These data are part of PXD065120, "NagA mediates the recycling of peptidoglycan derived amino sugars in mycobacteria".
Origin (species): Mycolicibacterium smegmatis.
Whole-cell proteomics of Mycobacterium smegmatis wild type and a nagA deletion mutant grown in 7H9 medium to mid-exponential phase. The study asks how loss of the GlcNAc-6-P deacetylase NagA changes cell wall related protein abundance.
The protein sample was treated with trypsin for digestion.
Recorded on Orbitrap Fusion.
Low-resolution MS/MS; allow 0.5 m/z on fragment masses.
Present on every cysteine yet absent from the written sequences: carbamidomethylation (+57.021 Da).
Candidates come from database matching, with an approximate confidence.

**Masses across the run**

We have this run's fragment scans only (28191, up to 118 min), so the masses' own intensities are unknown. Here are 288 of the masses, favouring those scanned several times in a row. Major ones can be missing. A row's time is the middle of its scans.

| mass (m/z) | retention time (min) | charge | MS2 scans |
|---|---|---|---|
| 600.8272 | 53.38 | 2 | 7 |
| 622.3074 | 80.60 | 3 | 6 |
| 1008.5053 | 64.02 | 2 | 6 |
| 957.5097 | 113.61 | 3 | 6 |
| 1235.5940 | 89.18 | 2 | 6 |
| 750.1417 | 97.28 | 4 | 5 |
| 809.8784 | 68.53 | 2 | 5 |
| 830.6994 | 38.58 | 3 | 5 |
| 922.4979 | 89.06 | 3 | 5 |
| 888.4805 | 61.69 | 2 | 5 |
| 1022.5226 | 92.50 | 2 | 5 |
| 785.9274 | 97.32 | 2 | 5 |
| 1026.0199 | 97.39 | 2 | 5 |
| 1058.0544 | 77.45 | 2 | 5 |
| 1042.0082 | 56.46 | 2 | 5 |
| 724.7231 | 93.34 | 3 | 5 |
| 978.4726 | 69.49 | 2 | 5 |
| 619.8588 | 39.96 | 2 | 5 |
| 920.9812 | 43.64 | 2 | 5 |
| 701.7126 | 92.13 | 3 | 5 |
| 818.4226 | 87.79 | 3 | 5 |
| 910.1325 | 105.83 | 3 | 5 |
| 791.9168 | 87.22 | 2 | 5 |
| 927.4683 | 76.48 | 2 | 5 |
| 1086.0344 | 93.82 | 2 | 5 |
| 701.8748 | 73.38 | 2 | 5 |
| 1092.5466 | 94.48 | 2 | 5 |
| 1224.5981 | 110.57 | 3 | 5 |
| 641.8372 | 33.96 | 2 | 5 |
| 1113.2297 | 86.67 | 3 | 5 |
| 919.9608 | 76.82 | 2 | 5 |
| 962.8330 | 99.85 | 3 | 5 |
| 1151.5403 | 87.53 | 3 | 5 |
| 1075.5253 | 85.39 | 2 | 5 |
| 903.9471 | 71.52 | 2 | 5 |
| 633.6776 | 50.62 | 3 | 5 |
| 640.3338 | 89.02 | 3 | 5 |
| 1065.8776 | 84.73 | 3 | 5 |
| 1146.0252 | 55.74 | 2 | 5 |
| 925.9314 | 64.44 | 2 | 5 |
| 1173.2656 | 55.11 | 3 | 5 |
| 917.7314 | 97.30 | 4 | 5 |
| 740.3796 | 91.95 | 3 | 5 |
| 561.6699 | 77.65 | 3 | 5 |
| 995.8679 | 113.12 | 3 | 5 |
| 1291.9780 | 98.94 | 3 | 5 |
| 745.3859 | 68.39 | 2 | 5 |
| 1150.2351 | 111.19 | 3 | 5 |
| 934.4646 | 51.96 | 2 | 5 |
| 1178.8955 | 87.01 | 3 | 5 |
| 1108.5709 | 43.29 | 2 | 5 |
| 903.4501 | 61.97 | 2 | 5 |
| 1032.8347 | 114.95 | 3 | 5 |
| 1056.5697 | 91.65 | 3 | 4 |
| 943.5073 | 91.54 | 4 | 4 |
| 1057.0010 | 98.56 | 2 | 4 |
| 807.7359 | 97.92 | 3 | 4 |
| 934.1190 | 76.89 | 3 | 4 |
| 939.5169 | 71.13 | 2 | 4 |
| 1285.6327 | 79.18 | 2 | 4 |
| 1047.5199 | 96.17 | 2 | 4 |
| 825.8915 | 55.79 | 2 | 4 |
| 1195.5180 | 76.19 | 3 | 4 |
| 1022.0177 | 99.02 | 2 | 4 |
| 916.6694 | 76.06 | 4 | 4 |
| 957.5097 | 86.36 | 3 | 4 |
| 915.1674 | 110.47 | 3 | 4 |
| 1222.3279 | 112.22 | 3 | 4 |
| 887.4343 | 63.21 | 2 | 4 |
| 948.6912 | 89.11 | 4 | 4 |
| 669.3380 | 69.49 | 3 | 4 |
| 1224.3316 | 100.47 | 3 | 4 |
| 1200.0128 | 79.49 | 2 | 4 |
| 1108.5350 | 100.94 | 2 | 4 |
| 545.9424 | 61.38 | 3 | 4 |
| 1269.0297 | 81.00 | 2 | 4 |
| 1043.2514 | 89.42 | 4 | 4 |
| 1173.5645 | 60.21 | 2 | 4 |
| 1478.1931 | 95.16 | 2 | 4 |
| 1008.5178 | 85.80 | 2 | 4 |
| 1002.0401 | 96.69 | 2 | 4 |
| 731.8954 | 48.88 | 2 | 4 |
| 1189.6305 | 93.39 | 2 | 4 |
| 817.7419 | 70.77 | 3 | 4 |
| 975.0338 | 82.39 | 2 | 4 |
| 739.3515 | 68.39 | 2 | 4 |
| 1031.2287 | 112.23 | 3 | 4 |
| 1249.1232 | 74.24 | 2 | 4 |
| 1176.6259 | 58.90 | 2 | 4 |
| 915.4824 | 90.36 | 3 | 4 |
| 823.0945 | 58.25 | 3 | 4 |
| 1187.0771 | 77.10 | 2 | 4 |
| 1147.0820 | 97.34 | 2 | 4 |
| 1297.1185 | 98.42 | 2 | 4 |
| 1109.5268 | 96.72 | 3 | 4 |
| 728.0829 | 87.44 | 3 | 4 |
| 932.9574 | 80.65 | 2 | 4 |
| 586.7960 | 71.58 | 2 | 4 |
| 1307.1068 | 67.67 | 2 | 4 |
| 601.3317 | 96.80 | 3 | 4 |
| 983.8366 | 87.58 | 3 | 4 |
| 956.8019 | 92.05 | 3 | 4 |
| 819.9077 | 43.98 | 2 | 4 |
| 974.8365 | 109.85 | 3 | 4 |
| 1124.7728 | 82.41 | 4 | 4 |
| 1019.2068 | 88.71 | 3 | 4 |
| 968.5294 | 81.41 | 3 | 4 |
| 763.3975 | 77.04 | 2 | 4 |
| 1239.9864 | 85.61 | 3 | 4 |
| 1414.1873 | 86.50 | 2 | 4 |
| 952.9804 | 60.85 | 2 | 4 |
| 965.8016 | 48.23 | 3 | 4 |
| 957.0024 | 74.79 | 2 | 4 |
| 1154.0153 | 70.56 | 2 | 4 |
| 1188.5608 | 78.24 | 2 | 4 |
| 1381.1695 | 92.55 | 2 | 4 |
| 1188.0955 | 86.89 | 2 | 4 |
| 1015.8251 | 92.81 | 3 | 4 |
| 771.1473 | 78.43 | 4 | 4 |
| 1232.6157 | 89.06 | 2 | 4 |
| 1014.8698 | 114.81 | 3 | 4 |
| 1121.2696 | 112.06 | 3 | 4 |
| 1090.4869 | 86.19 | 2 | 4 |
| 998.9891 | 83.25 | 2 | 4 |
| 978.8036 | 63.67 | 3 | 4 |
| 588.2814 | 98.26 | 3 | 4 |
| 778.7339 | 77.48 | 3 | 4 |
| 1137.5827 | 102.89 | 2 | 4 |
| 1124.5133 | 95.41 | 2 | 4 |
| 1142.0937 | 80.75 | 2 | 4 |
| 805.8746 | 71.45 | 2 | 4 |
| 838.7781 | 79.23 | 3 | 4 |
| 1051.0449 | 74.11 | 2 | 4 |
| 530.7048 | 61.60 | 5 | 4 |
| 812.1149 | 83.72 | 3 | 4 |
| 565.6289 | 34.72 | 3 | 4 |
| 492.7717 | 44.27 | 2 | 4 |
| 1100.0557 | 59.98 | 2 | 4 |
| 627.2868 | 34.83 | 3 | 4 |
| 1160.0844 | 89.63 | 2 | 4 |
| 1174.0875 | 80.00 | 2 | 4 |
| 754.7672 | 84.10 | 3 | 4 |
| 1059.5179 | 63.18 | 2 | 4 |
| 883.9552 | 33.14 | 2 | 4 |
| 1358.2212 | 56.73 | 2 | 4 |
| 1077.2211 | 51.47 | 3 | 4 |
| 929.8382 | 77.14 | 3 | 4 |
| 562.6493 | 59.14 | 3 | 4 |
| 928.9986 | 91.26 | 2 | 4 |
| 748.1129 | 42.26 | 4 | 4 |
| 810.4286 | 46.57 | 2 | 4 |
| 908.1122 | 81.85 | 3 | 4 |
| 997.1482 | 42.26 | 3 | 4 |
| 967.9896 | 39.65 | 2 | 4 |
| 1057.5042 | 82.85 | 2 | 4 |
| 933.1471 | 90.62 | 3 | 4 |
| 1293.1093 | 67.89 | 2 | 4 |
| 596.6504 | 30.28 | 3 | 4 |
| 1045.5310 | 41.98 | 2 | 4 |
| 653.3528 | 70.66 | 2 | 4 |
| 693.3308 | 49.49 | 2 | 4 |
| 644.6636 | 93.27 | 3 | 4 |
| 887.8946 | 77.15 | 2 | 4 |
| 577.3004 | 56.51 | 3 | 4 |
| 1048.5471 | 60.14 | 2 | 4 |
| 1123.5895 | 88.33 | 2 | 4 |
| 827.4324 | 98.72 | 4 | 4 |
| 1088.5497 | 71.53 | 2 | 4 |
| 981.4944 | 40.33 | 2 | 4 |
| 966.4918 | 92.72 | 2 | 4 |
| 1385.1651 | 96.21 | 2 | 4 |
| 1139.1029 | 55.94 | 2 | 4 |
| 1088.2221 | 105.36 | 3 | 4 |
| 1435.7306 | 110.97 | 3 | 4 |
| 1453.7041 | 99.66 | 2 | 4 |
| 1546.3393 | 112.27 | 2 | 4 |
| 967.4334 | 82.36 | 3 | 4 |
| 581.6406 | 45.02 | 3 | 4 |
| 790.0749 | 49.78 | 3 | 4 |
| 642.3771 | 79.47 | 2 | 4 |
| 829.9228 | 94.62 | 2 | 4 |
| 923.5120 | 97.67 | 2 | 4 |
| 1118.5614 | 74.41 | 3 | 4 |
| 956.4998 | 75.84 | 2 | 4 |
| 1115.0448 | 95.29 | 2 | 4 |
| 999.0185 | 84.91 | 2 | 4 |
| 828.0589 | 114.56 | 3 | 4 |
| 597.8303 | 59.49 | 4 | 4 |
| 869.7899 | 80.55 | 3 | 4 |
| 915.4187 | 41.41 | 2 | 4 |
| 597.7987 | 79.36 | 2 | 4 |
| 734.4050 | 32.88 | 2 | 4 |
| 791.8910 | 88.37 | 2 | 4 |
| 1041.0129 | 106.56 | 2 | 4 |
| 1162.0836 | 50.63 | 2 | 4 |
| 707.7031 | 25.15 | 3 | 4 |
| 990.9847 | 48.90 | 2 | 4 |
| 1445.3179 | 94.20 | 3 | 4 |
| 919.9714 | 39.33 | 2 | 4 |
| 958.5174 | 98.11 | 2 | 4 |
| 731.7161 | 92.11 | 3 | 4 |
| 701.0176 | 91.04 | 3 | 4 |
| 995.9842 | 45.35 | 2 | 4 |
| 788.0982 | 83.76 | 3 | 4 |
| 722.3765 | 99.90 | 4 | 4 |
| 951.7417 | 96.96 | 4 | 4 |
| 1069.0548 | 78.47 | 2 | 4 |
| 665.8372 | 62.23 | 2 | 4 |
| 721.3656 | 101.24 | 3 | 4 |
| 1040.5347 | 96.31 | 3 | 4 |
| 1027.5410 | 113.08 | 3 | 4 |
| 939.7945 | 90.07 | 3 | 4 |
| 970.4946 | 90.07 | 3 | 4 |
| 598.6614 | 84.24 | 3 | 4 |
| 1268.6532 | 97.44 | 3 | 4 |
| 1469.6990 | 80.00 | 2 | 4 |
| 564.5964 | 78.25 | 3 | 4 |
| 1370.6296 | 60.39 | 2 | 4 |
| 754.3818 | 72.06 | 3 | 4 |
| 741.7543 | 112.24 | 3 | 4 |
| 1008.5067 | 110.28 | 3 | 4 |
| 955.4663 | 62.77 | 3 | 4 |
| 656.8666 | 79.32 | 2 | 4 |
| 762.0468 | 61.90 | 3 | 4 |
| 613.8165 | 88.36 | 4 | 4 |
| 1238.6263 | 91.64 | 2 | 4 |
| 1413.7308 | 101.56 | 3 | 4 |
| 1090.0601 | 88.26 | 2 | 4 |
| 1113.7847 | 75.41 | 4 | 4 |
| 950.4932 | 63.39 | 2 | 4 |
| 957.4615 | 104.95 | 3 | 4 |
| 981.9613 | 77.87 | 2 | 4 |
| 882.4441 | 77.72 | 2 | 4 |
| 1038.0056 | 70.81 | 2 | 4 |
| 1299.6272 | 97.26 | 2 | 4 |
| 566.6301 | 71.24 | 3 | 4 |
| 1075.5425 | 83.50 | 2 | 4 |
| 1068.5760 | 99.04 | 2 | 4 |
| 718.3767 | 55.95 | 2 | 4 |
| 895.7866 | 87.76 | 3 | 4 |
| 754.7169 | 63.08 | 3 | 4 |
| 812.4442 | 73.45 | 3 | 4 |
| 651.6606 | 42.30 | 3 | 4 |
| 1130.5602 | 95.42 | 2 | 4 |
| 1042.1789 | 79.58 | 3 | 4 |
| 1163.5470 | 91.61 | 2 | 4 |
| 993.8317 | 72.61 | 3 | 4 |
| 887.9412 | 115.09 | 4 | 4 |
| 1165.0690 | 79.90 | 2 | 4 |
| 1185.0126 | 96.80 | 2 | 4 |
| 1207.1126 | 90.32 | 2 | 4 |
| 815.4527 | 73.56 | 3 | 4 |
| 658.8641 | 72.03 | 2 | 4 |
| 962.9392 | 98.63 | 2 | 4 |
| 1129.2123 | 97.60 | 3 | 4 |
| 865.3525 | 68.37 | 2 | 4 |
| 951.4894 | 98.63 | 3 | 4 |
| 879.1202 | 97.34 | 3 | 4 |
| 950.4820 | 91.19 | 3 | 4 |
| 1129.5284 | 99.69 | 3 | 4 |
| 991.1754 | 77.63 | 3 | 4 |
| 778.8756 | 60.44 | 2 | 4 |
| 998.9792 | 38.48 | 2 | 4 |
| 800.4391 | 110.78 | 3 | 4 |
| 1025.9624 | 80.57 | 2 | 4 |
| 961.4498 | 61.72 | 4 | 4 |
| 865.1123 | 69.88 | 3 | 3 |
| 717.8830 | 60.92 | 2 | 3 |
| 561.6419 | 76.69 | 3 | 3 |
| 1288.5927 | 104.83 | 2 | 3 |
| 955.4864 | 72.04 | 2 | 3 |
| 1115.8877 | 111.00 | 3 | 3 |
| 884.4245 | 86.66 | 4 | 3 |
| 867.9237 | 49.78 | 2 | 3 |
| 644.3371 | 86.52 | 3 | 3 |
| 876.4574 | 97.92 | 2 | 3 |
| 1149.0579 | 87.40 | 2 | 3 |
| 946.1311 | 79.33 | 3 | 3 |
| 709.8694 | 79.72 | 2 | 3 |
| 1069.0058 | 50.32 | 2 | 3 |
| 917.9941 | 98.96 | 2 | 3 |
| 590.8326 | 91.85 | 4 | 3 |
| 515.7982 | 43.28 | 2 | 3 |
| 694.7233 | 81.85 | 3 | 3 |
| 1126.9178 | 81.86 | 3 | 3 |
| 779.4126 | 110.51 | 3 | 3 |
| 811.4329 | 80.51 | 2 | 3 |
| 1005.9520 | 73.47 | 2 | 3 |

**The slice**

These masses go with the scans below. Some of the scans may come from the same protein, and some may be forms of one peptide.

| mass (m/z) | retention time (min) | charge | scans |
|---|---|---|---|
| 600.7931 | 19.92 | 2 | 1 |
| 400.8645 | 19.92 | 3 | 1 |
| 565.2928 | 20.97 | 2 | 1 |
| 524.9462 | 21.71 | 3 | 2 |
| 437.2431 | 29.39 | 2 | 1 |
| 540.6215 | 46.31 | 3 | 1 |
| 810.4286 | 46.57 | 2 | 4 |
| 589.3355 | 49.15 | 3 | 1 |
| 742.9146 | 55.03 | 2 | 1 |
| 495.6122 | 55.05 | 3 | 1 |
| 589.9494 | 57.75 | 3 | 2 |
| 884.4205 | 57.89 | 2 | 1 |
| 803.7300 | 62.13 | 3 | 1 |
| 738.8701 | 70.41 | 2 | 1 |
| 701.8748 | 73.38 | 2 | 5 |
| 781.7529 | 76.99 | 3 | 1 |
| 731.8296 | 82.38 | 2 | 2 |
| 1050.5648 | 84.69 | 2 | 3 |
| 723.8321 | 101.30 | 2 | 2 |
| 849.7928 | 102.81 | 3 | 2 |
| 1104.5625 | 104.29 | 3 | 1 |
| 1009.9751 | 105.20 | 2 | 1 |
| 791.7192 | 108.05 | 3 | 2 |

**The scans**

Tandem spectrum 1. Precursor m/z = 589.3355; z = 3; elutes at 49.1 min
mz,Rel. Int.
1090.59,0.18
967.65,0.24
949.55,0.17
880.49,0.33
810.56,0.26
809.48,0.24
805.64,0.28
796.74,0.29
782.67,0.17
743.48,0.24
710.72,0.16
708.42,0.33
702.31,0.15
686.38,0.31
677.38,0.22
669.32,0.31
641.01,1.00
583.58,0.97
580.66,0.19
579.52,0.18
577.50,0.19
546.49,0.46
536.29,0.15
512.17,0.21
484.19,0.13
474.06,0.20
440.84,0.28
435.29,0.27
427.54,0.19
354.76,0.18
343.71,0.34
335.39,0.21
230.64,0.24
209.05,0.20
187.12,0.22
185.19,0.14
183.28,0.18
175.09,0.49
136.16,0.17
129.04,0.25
Labelled peaks:
y(11)++ 641.01
parent-H2O+++ 583.58
y(1) 175.09
y(14)+++ 546.49
y(5)++ 343.71
b(8) 880.49
y(5)-NH3 669.32
y(5) 686.38
b(14)++ 796.74
b(8)++ 440.84
b(9) 967.65
b(7) 809.48
y(3)++ 230.64
y(11)+++ 427.54
b(9)-H2O 949.55
y(9)++ 536.29
b(9)++ 484.19
Sequence: ESLRPLLASLPERER
Conf.: 99%
Other possibilities: none

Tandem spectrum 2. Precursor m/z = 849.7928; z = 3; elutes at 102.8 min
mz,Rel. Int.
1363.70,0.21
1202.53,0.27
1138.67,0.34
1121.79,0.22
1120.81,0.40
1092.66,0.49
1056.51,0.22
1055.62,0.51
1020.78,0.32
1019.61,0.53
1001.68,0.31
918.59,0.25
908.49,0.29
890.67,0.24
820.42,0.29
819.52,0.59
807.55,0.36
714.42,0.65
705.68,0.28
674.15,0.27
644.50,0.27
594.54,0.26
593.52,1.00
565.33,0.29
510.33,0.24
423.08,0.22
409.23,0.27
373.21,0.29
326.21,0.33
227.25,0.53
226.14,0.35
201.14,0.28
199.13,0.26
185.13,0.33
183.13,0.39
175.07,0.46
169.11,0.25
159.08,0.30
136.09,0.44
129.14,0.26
Labelled peaks:
b(5) 593.52
y(11)++ 714.42
b(7) 819.52
b(9) 1019.61
y(8) 1055.62
y(1) 175.07
imm Y 136.09
b(10) or b(19)-H2O++ 1120.81
y(6) 807.55
b(9) isotope 1020.78
b(9)-H2O 1001.68
y(7) 908.49
y(9) 1202.53
y(5) 644.50
b(5) isotope 594.54
b(8) 918.59
b(9)++ 510.33
a(8) or y(7)-H2O 890.67
y(8) isotope 1056.51
Sequence: LRLPIPEVTTPQM(+15.99)FTYQLLDR
Conf.: 99%
Other possibilities: none

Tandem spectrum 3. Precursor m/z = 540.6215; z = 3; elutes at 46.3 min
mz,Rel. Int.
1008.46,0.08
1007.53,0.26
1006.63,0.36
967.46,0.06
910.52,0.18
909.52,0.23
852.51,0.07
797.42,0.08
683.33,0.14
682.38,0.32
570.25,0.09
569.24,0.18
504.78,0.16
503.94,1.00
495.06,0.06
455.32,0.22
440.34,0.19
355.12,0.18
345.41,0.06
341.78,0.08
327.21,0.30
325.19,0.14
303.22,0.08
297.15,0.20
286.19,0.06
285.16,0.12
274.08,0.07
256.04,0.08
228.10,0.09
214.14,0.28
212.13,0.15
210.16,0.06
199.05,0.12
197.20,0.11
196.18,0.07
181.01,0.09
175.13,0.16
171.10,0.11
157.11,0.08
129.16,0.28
Labelled peaks:
y(9)++ 503.94
y(9) 1006.63
y(5) 682.38
y(9) isotope 1007.53
y(8) 909.52
y(8)++ 455.32
y(3) 440.34
b(4)-H2O 355.12
y(4) 569.24
y(1) 175.13
y(5) isotope 683.33
b(2)-H2O 199.05
y(4) isotope 570.25
y(2) 303.22
y(5)++ 341.78
y(1)-H2O 157.11
b(3)-H2O 256.04
b(3) 274.08
y(7) 852.51
Sequence: ESGVQIPGGIIEHQR
Conf.: 99%
Other possibilities: none

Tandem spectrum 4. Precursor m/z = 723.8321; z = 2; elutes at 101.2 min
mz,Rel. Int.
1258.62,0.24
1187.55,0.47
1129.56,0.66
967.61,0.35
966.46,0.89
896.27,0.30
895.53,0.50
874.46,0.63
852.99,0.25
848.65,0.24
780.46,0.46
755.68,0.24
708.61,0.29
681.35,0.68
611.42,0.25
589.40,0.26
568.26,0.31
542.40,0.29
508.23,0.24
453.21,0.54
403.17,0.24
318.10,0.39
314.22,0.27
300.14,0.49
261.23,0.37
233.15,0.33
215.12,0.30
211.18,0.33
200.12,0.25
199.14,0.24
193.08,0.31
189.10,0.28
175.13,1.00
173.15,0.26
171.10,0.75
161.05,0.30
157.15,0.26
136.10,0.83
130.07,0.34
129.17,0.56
Labelled peaks:
y(1) 175.13
y(8) 966.46
imm Y 136.10
b(2)-H2O 171.10
y(5) 681.35
y(9) 1129.56
y(3) 453.21
y(7) 895.53
b(3)-H2O 300.14
y(6) 780.46
b(3) 318.10
y(8) isotope 967.61
y(4) 568.26
a(2) 161.05
b(2) 189.10
y(1)-H2O 157.15
y(10) 1258.62
Sequence: TSEYADVLDMFR
Conf.: 99%
Other possibilities: none

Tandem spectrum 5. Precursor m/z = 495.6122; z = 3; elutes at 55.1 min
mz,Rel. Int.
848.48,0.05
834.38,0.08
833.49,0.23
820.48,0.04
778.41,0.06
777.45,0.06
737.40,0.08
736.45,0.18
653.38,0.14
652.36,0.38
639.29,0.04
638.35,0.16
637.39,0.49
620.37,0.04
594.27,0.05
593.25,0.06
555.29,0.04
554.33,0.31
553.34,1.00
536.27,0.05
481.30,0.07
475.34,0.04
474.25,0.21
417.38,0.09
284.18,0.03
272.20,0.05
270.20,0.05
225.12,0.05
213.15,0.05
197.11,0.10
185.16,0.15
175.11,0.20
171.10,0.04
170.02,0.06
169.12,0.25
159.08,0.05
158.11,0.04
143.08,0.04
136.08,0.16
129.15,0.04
Labelled peaks:
b(5) 553.34
y(5) 637.39
b(6) 652.36
b(5) isotope 554.33
y(7) 833.49
y(4) 474.25
y(1) 175.11
y(6) 736.45
y(5) isotope 638.35
imm Y 136.08
b(6) isotope 653.38
y(7)++ or y(3) 417.38
y(7) isotope 834.38
y(6) isotope 737.40
b(8) 848.48
b(2) 270.20
b(5)-NH3 536.27
a(1) 129.15
y(4) isotope 475.34
y(5)-NH3 620.37
y(1)-NH3 158.11
Sequence: RLPADVPVYGLER
Conf.: 99%
Other possibilities: none

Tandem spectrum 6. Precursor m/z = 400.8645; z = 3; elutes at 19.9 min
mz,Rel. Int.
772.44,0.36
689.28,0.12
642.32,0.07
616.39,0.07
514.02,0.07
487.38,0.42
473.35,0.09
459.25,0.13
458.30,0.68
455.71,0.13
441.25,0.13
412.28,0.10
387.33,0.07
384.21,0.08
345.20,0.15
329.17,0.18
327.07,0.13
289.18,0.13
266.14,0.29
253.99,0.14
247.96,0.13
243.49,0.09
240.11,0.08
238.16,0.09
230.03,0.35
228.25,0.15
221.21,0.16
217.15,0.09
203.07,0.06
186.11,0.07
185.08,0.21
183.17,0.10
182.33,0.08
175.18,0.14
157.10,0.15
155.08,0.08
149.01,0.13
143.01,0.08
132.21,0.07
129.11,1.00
Labelled peaks:
a(2) 129.11
y(8)++ 487.38
y(6)++ 345.20
b(3) 228.25
b(2) 157.10
y(1) 175.18
y(2) 289.18
y(6) 689.28
b(4)++ 183.17
y(4) 473.35
y(3)-H2O 384.21
Sequence: VGAHM(+15.99)SEALNR
Conf.: 99%
Other possibilities: none

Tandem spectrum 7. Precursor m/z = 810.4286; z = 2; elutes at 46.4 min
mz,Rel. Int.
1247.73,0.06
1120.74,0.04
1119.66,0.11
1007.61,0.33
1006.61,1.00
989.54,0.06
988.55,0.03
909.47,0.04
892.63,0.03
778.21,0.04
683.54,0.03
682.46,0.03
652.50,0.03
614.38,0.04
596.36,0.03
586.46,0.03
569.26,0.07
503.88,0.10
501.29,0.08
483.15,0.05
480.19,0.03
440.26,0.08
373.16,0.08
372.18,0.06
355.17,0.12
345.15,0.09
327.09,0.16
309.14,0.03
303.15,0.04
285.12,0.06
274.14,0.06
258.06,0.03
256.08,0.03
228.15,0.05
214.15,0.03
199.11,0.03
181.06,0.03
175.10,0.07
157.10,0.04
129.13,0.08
The same neutral mass as scan 3, in a different charge state and at about the same time. The peaks in common include scan 3's y(1), y(2), y(3), y(4), y(5), y(8), y(9) and y(9)++.
Labelled peaks:
y(9) 1006.61
y(9) isotope 1007.61
b(4)-H2O 355.17
y(10) 1119.66
y(9)++ 503.88
a(4) 345.15
b(4) 373.16
y(3) 440.26
b(5) 501.29
y(1) 175.10
y(4) 569.26
y(2)-H2O 285.12
y(9)-NH3 989.54
y(11) 1247.73
b(3) 274.14
b(5)-H2O 483.15
y(8) 909.47
b(6) 614.38
y(10) isotope 1120.74
y(1)-H2O 157.10
y(2) 303.15
b(6)-H2O 596.36
a(6) 586.46
b(3)-H2O 256.08
b(2)-H2O 199.11
y(8)-NH3 892.63
y(5) 682.46
y(9)-H2O 988.55
Sequence: ESGVQIPGGIIEHQR
Conf.: 99%
Other possibilities: none

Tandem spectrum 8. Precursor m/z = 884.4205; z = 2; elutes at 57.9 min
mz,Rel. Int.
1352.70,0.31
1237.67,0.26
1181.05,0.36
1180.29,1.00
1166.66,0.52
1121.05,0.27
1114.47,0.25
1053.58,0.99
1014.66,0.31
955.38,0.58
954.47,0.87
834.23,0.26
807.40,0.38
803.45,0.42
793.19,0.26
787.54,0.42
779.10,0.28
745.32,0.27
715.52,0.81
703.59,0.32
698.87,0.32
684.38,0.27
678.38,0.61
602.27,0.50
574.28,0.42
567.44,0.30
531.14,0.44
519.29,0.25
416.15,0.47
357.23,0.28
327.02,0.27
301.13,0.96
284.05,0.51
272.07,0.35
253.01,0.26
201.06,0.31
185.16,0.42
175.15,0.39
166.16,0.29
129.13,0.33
Labelled peaks:
y(9) 1053.58
b(2) 301.13
y(8) 954.47
y(6) 678.38
y(8) isotope 955.38
y(10) 1166.66
b(5) 602.27
b(3) 416.15
b(4) 531.14
a(5) 574.28
y(1) 175.15
y(7) 807.40
y(12) 1352.70
y(11) 1237.67
Sequence: YHDDAIVFEPAYATR
Conf.: 99%
Other possibilities: none

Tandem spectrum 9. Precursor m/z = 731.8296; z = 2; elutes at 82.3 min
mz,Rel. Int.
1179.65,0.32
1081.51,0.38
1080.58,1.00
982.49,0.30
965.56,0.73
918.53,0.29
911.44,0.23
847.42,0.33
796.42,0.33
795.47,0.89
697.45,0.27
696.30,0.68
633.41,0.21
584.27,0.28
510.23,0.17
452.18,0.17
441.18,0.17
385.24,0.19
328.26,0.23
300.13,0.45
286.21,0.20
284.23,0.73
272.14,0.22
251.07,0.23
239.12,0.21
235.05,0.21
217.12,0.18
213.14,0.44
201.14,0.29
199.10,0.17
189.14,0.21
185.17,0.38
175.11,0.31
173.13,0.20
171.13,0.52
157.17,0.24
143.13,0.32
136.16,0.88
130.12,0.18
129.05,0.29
Against scan 4, this peptide measures about 16.00 Da heavier. Recurring here: that scan's b(2) and y(1). Shifted by that mass: scan 4's y(4) to 584.27, y(6) to 796.42, y(7) to 911.44, y(8) to 982.49.
Labelled peaks:
imm Y 136.16
b(2)-H2O 171.13
b(3)-H2O 300.13
y(6) 796.42
y(1) 175.11
y(8) 982.49
y(4) 584.27
y(1)-H2O 157.17
y(7) 911.44
b(2) 189.14
y(3)-NH3 452.18
Sequence: TSEYADVLDM(+15.99)FR
Conf.: 99%
Other possibilities: none

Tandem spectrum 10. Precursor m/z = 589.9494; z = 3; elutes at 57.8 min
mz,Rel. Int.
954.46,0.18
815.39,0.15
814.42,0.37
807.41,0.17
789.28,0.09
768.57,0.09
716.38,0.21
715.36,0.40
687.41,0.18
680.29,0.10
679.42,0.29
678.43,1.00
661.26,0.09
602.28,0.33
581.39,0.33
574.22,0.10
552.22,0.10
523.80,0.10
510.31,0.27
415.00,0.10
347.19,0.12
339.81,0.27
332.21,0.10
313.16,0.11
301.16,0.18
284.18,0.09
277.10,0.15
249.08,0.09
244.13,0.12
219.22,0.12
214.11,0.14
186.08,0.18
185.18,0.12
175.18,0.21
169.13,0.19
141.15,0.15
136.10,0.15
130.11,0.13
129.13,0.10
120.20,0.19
The same neutral mass as scan 8, at another charge and at about the same time. The peaks in common include scan 8's b(2), b(5), y(1), y(6), y(7) and y(8).
Labelled peaks:
y(6) 678.43
b(6) 715.36
b(7) 814.42
y(5) 581.39
b(5) 602.28
y(6) isotope 679.42
y(6)++ 339.81
y(4) 510.31
y(1) 175.18
b(6) isotope 716.38
imm F 120.20
y(8) 954.46
b(2) 301.16
y(7) 807.41
b(7) isotope 815.39
imm Y 136.10
y(3) 347.19
Sequence: YHDDAIVFEPAYATR
Conf.: 99%
Other possibilities: none

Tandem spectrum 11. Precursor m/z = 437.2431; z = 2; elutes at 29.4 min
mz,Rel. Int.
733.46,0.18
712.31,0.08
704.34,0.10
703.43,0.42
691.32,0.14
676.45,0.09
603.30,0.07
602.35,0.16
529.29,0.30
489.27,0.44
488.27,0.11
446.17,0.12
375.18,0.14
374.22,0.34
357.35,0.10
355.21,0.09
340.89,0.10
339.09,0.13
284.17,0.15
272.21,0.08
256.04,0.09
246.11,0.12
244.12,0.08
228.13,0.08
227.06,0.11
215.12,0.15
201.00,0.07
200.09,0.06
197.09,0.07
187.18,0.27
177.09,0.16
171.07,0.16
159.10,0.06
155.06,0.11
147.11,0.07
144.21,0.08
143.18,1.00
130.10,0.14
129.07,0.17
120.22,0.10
Labelled peaks:
a(2) 143.18
y(4) 489.27
y(6) 703.43
y(3) 374.22
y(5) 602.35
b(2) 171.07
y(2) 246.11
y(6) isotope 704.34
a(3) 244.12
b(3) 272.21
y(5) isotope 603.30
Sequence: GITLDQAR
Conf.: 99%
Other possibilities: none

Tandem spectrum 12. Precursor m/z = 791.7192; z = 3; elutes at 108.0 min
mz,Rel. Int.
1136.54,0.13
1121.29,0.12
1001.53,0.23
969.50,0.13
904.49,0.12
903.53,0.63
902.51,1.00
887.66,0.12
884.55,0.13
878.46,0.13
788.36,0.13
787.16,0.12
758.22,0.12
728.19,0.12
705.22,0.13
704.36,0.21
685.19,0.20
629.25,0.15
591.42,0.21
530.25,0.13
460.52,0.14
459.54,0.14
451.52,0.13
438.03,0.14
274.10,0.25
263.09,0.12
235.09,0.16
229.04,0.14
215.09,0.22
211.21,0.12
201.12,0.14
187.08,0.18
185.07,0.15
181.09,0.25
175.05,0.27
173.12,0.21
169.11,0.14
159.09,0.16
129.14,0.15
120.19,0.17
Labelled peaks:
y(8) 902.51
y(8) isotope 903.53
y(1) 175.05
y(2) 274.10
y(9) 1001.53
y(5) 591.42
y(6) 704.36
imm F 120.19
a(2) 235.09
b(11)-H2O 1136.54
y(8)-H2O 884.55
y(7)-NH3 788.36
b(2) 263.09
Sequence: FDVEAGSDFVSFAVPTIMGEVR
Conf.: 90%
Other possibilities: none

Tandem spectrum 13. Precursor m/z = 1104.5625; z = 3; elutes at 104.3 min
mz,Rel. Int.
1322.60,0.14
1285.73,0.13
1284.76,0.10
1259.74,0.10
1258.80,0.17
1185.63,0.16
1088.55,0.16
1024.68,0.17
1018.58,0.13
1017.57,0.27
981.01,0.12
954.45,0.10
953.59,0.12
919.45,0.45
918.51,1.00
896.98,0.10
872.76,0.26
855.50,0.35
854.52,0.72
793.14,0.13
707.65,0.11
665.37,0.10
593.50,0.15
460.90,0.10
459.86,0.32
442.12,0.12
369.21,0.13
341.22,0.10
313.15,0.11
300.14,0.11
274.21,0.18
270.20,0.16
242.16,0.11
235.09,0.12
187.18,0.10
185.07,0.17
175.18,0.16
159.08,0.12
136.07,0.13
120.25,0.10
Labelled peaks:
y(8) 918.51
y(8) isotope 919.45
y(8)++ 459.86
y(9) 1017.57
b(17)++ 872.76
y(2) 274.21
y(10) 1088.55
b(11) 1185.63
y(1) 175.18
b(3) 270.20
b(11)++ 593.50
y(12) 1322.60
b(4) 369.21
y(9) isotope 1018.58
b(13)++ 707.65
a(3) 242.16
a(4) 341.22
b(12) 1284.76
Sequence: VGLVNAVNRFDVEAGSDFVSFAVPTIM(+15.99)GEVR
Conf.: 90%
Other possibilities: none

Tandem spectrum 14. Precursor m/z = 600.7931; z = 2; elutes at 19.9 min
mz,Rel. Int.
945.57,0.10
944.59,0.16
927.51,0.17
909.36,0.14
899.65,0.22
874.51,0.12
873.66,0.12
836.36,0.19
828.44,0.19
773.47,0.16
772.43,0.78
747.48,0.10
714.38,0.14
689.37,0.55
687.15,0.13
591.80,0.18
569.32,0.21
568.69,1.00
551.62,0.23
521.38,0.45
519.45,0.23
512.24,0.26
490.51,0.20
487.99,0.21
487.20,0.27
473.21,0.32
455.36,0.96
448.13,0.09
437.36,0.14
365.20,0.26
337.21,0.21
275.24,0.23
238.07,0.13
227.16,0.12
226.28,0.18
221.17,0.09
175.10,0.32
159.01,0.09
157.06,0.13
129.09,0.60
The same neutral mass as scan 6, in a different charge state and at about the same time. Shared peaks include that scan's b(2), y(1), y(4), y(6) and y(8)++.
Labelled peaks:
y(4)-H2O 455.36
a(2) 129.09
y(6) 689.37
y(4) 473.21
y(1) 175.10
y(8)++ 487.20
b(5) 512.24
b(4) 365.20
a(4) 337.21
y(7) 836.36
parent-H2O++ 591.80
b(2) 157.06
Sequence: VGAHM(+15.99)SEALNR
Conf.: 99%
Other possibilities: none

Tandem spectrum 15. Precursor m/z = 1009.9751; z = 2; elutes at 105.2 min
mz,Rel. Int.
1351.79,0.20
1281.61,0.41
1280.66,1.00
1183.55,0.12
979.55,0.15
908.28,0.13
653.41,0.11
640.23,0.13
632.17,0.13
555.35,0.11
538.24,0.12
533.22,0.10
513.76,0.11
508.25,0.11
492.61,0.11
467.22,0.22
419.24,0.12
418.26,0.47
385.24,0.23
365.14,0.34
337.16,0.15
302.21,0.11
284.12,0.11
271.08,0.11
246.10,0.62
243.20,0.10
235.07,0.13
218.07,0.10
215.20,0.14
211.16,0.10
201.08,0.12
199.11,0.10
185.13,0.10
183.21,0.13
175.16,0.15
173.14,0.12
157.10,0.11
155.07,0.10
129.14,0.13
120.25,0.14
Labelled peaks:
y(12) 1280.66
y(2) 246.10
y(4) 418.26
y(12) isotope 1281.61
y(13) 1351.79
y(1) 175.16
y(9) 979.55
imm F 120.25
a(2) 129.14
y(8) 908.28
y(6) 632.17
a(6) 640.23
y(4) isotope 419.24
y(11) 1183.55
b(2) 157.10
y(5) 533.22
Sequence: VGFCGFAPGFAYLVDGDAR
Conf.: 99%
Other possibilities: none

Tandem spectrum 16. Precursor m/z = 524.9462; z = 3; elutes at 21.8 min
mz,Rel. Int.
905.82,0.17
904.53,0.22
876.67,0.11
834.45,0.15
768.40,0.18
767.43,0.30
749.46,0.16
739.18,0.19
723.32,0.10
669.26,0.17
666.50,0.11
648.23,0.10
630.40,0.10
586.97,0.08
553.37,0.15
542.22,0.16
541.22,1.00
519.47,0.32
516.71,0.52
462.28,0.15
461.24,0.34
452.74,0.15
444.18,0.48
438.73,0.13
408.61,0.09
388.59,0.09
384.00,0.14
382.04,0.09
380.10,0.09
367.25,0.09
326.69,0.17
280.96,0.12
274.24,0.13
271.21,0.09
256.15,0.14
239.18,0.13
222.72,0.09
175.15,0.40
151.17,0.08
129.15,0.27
Labelled peaks:
y(5) 541.22
b(9)++ 516.71
y(4) 444.18
y(1) 175.15
b(7) 767.43
b(8) 904.53
b(7) isotope 768.40
y(6) 669.26
b(7)-H2O 749.46
y(5) isotope 542.22
b(8)++ 452.74
b(5) 553.37
b(2) 256.15
b(2)-NH3 239.18
b(6) 666.50
y(4)++ 222.72
y(5)++ 271.21
Sequence: VRPEAITHQPPGDR
Conf.: 99%
Other possibilities: none

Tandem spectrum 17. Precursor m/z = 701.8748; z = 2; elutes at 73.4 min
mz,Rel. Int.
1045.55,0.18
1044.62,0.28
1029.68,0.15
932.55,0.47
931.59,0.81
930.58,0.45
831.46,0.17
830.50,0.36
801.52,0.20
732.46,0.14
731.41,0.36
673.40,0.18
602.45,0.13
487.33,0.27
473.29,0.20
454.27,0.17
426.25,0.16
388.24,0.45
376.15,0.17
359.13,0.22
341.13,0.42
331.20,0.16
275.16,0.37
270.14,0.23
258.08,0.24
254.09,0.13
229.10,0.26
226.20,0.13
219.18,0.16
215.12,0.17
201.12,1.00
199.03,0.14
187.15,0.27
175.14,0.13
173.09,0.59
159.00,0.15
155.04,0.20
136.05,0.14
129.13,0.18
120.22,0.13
Labelled peaks:
b(2) 201.12
y(9) 931.59
a(2) 173.09
y(9) isotope 932.55
y(4) 388.24
b(4)-H2O 341.13
y(3) 275.16
y(8) 830.50
y(7) 731.41
y(10) 1044.62
y(5) 487.33
b(3) 258.08
b(4) 359.13
b(8) 801.52
y(10) isotope 1045.55
y(1)-H2O 129.13
y(8) isotope 831.46
b(5)-H2O 454.27
a(4) 331.20
y(7) isotope 732.46
y(6) 602.45
Sequence: AEGTITVEDVLGAK
Conf.: 99%
Other possibilities: none

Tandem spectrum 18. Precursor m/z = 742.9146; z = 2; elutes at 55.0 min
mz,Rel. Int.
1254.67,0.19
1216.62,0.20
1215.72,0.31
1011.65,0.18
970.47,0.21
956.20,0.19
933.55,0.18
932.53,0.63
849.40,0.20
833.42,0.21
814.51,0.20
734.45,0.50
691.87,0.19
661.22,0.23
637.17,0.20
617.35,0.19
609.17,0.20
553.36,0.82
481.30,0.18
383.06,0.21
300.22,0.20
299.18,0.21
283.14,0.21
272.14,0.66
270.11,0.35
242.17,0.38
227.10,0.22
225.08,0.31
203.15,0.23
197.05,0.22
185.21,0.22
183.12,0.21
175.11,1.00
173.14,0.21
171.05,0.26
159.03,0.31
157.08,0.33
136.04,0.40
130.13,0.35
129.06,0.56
The same neutral mass as scan 5, at another charge and at about the same time. The peaks in common include scan 5's b(2), b(5), y(1), y(5) and y(7).
Labelled peaks:
y(1) 175.11
b(5) 553.36
y(8) 932.53
a(1) 129.06
imm Y 136.04
a(2) 242.17
b(2) 270.11
y(1)-H2O 157.08
y(11) 1215.72
y(7) 833.42
y(5) 637.17
y(11) isotope 1216.62
y(8) isotope 933.55
b(9) 1011.65
Sequence: RLPADVPVYGLER
Conf.: 99%
Other possibilities: none

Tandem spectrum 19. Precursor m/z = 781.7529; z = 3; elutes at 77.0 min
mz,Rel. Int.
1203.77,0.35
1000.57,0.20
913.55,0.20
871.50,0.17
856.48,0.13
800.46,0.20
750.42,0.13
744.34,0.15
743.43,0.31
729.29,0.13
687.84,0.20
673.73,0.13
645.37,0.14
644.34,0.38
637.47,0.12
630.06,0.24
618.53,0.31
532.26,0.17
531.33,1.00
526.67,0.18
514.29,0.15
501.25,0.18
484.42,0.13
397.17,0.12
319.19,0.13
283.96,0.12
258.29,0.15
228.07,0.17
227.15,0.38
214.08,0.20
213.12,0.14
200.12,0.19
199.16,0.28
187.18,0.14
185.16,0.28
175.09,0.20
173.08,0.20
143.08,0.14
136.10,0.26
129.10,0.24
Labelled peaks:
b(2)-NH3 227.15
y(21)+++ 743.43
imm Y 136.10
y(1)-H2O 129.10
y(8) 800.46
b(3)++ 173.08
y(5) 501.25
y(9) 871.50
b(8) 856.48
y(7) 729.29
Sequence: DKTLLVEGPIQYDAAVEPSVAK
Conf.: 90%
Other possibilities: ILVQANEAETTTASGLVIPDTAK via the M+1 peak, probability 5%
The fragments do not clearly separate these candidates.

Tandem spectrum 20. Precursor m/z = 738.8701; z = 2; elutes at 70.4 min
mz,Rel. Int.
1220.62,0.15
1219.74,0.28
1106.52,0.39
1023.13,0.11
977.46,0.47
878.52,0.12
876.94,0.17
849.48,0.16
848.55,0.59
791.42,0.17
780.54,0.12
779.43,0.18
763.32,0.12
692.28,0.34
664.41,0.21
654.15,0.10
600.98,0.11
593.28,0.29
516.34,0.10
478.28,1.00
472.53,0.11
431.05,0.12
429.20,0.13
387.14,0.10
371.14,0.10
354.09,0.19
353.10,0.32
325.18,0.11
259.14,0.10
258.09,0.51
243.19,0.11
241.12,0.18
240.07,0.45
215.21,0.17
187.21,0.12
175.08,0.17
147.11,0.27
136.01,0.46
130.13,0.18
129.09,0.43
Labelled peaks:
y(4) 478.28
y(8) 848.55
b(2) 258.09
y(9) 977.46
b(2)-H2O 240.07
y(10) 1106.52
y(6) 692.28
b(3)-H2O 353.10
y(5) 593.28
y(11) 1219.74
y(1) 175.08
y(7) 791.42
y(8) isotope 849.48
y(11) isotope 1220.62
b(3) 371.14
Sequence: EQLEEGVVDGFVR
Conf.: 99%
Other possibilities: none

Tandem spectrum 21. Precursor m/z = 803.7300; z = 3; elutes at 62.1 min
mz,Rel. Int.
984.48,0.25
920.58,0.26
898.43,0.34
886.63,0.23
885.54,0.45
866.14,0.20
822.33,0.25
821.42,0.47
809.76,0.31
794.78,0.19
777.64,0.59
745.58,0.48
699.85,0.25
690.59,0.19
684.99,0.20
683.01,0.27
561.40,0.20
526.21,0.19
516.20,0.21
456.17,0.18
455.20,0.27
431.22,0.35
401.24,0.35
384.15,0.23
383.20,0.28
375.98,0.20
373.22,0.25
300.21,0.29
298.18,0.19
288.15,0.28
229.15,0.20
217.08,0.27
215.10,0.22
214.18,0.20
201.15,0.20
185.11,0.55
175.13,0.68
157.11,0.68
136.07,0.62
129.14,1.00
Labelled peaks:
a(2) or y(1)-H2O 157.11
y(1) 175.13
imm Y 136.07
y(13)++ 777.64
b(2) 185.11
y(7) 885.54
b(4) 401.24
y(15)++ 898.43
b(3) 300.21
b(4)-H2O 383.20
a(4) 373.22
y(8) 984.48
y(7) isotope 886.63
b(4)++ 201.15
y(9)++ or y(14)+++ 561.40
Sequence: ALDTVDIKPYDGHVTLYM(+15.99)ADR
Conf.: 90%
Other possibilities: none

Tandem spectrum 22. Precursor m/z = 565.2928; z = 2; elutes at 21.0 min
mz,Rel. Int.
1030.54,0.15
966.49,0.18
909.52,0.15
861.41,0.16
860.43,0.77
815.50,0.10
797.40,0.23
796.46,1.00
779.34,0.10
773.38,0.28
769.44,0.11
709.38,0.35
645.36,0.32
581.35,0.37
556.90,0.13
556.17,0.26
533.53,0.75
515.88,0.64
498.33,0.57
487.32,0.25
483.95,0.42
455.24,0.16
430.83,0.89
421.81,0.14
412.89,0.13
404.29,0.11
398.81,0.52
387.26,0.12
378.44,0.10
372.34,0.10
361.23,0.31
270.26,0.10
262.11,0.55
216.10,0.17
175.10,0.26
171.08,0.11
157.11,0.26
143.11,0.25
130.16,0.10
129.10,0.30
Labelled peaks:
y(7)++ 430.83
y(7) 860.43
y(9)++ 515.88
y(4) 498.33
y(2) 262.11
y(5) 645.36
y(3) 361.23
a(2) 129.10
y(6) 773.38
y(1) 175.10
parent-H2O++ 556.17
b(2) 157.11
y(8)++ 487.32
y(7) isotope 861.41
y(9) 1030.54
y(7)-H2O++ 421.81
y(6)++ 387.26
b(7) 769.44
b(3) 270.26
Sequence: VGISQM(+15.99)HVSR
Conf.: 99%
Other possibilities: none

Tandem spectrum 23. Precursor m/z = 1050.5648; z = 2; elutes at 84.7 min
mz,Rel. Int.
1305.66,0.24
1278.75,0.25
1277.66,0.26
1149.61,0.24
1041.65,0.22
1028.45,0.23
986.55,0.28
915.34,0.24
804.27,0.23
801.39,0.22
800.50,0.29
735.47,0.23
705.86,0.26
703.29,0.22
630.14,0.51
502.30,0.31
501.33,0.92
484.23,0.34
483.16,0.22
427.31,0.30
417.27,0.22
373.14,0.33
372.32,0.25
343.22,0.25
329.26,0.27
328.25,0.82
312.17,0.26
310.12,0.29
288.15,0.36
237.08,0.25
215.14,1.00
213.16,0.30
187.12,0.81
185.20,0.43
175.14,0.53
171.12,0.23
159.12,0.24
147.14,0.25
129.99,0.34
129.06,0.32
Labelled peaks:
b(2) 215.14
y(5) 501.33
b(3) 328.25
a(2) 187.12
y(1)-H2O 129.06
y(5) isotope 502.30
b(4) 427.31
y(8) 800.50
b(3)-H2O 310.12
y(10) 986.55
y(12) 1277.66
y(1) 147.14
y(12) isotope 1278.75
y(11) 1149.61
y(14)-H2O++ 735.47
parent-H2O++ 1041.65
Sequence: TLLVEGPIQYDAAVEPSVAK
Conf.: 99%
Other possibilities: none

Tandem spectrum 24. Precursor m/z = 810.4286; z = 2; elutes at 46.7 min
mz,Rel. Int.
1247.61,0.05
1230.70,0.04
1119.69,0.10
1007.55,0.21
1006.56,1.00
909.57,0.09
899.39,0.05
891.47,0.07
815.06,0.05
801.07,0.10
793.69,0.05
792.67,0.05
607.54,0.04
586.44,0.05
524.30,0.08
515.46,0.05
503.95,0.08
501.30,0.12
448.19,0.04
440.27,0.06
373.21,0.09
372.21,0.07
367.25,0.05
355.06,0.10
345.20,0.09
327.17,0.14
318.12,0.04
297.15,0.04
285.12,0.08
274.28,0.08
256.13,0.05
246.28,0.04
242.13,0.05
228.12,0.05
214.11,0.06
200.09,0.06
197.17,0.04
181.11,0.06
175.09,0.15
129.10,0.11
Same precursor as scan 7 and at about the same time. Shared peaks include scan 7's b(5), y(1), y(3), y(8), y(9), y(9)++, y(10) and y(11).
Labelled peaks:
y(9) 1006.56
y(9) isotope 1007.55
y(1) 175.09
b(5) 501.30
b(4)-H2O 355.06
y(10) 1119.69
a(4) 345.20
b(4) 373.21
y(8) 909.57
y(9)++ 503.95
y(2)-H2O 285.12
b(3) 274.28
y(8)-H2O 891.47
b(2)-NH3 200.09
y(3) 440.27
y(11) 1247.61
b(3)-H2O 256.13
a(6) 586.44
y(11)-NH3 1230.70
a(3) 246.28
Sequence: ESGVQIPGGIIEHQR
Conf.: 99%
Other possibilities: none

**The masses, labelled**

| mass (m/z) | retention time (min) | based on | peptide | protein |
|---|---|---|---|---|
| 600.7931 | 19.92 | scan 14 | VGAHM(+15.99)SEALNR | pks13 |
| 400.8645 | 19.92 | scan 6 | VGAHM(+15.99)SEALNR | pks13 |
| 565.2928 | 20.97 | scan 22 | VGISQM(+15.99)HVSR | RNA polymerase sigma-F factor (A0QTD8) |
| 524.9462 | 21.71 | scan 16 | VRPEAITHQPPGDR | Allophanate hydrolase subunit 1 (I7G1U4) |
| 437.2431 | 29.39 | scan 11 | GITLDQAR | pta |
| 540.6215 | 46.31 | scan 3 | ESGVQIPGGIIEHQR | pks13 |
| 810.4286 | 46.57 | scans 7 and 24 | ESGVQIPGGIIEHQR | pks13 |
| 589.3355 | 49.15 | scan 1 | ESLRPLLASLPERER | RNA polymerase sigma-F factor (A0QTD8) |
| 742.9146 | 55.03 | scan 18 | RLPADVPVYGLER | pks13 |
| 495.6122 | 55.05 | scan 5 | RLPADVPVYGLER | pks13 |
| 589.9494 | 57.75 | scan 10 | YHDDAIVFEPAYATR | pks13 |
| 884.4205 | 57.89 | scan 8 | YHDDAIVFEPAYATR | pks13 |
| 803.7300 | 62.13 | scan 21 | ALDTVDIKPYDGHVTLYM(+15.99)ADR | pks13 |
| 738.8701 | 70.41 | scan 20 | EQLEEGVVDGFVR | pks13 |
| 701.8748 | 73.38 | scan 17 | AEGTITVEDVLGAK | pks13 |
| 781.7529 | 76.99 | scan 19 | DKTLLVEGPIQYDAAVEPSVAK | pta |
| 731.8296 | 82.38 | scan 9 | TSEYADVLDM(+15.99)FR | RNA polymerase sigma-F factor (A0QTD8) |
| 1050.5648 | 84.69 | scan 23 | TLLVEGPIQYDAAVEPSVAK | pta |
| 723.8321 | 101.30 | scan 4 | TSEYADVLDMFR | RNA polymerase sigma-F factor (A0QTD8) |
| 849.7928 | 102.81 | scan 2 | LRLPIPEVTTPQM(+15.99)FTYQLLDR | pta |
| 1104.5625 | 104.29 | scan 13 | VGLVNAVNRFDVEAGSDFVSFAVPTIM(+15.99)GEVR | RNA polymerase sigma-F factor (A0QTD8) |
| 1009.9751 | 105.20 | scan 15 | VGFCGFAPGFAYLVDGDAR | Allophanate hydrolase subunit 1 (I7G1U4) |
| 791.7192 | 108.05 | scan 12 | FDVEAGSDFVSFAVPTIMGEVR | RNA polymerase sigma-F factor (A0QTD8) |

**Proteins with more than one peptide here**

- Scans 1, 4, 9, 12, 13 and 22: 5 peptides of RNA polymerase sigma-F factor (MSMEG_1804, A0QTD8). These scans cover residues 2-13, 63-93, 193-207 and 227-236 of its 250 residues.
- Scans 2, 11, 19 and 23: 4 peptides of Phosphate acetyltransferase (pta, I7FWZ7). These scans cover residues 356-376, 458-465 and 594-615 of its 692 residues.
- Scans 3, 5, 6, 7, 8, 10, 14, 17, 18, 20, 21 and 24: 7 peptides of Polyketide synthase PKS13 (pks13, I7FMV0). These scans cover residues 1530-1543, 1554-1566, 1599-1611, 1728-1742, 1750-1785 and 1819-1829 of its 1841 residues.
- Scans 15 and 16: 2 peptides of Allophanate hydrolase subunit 1 (MSMEI_0425, I7G1U4). These scans cover residues 71-84 and 123-141 of its 210 residues.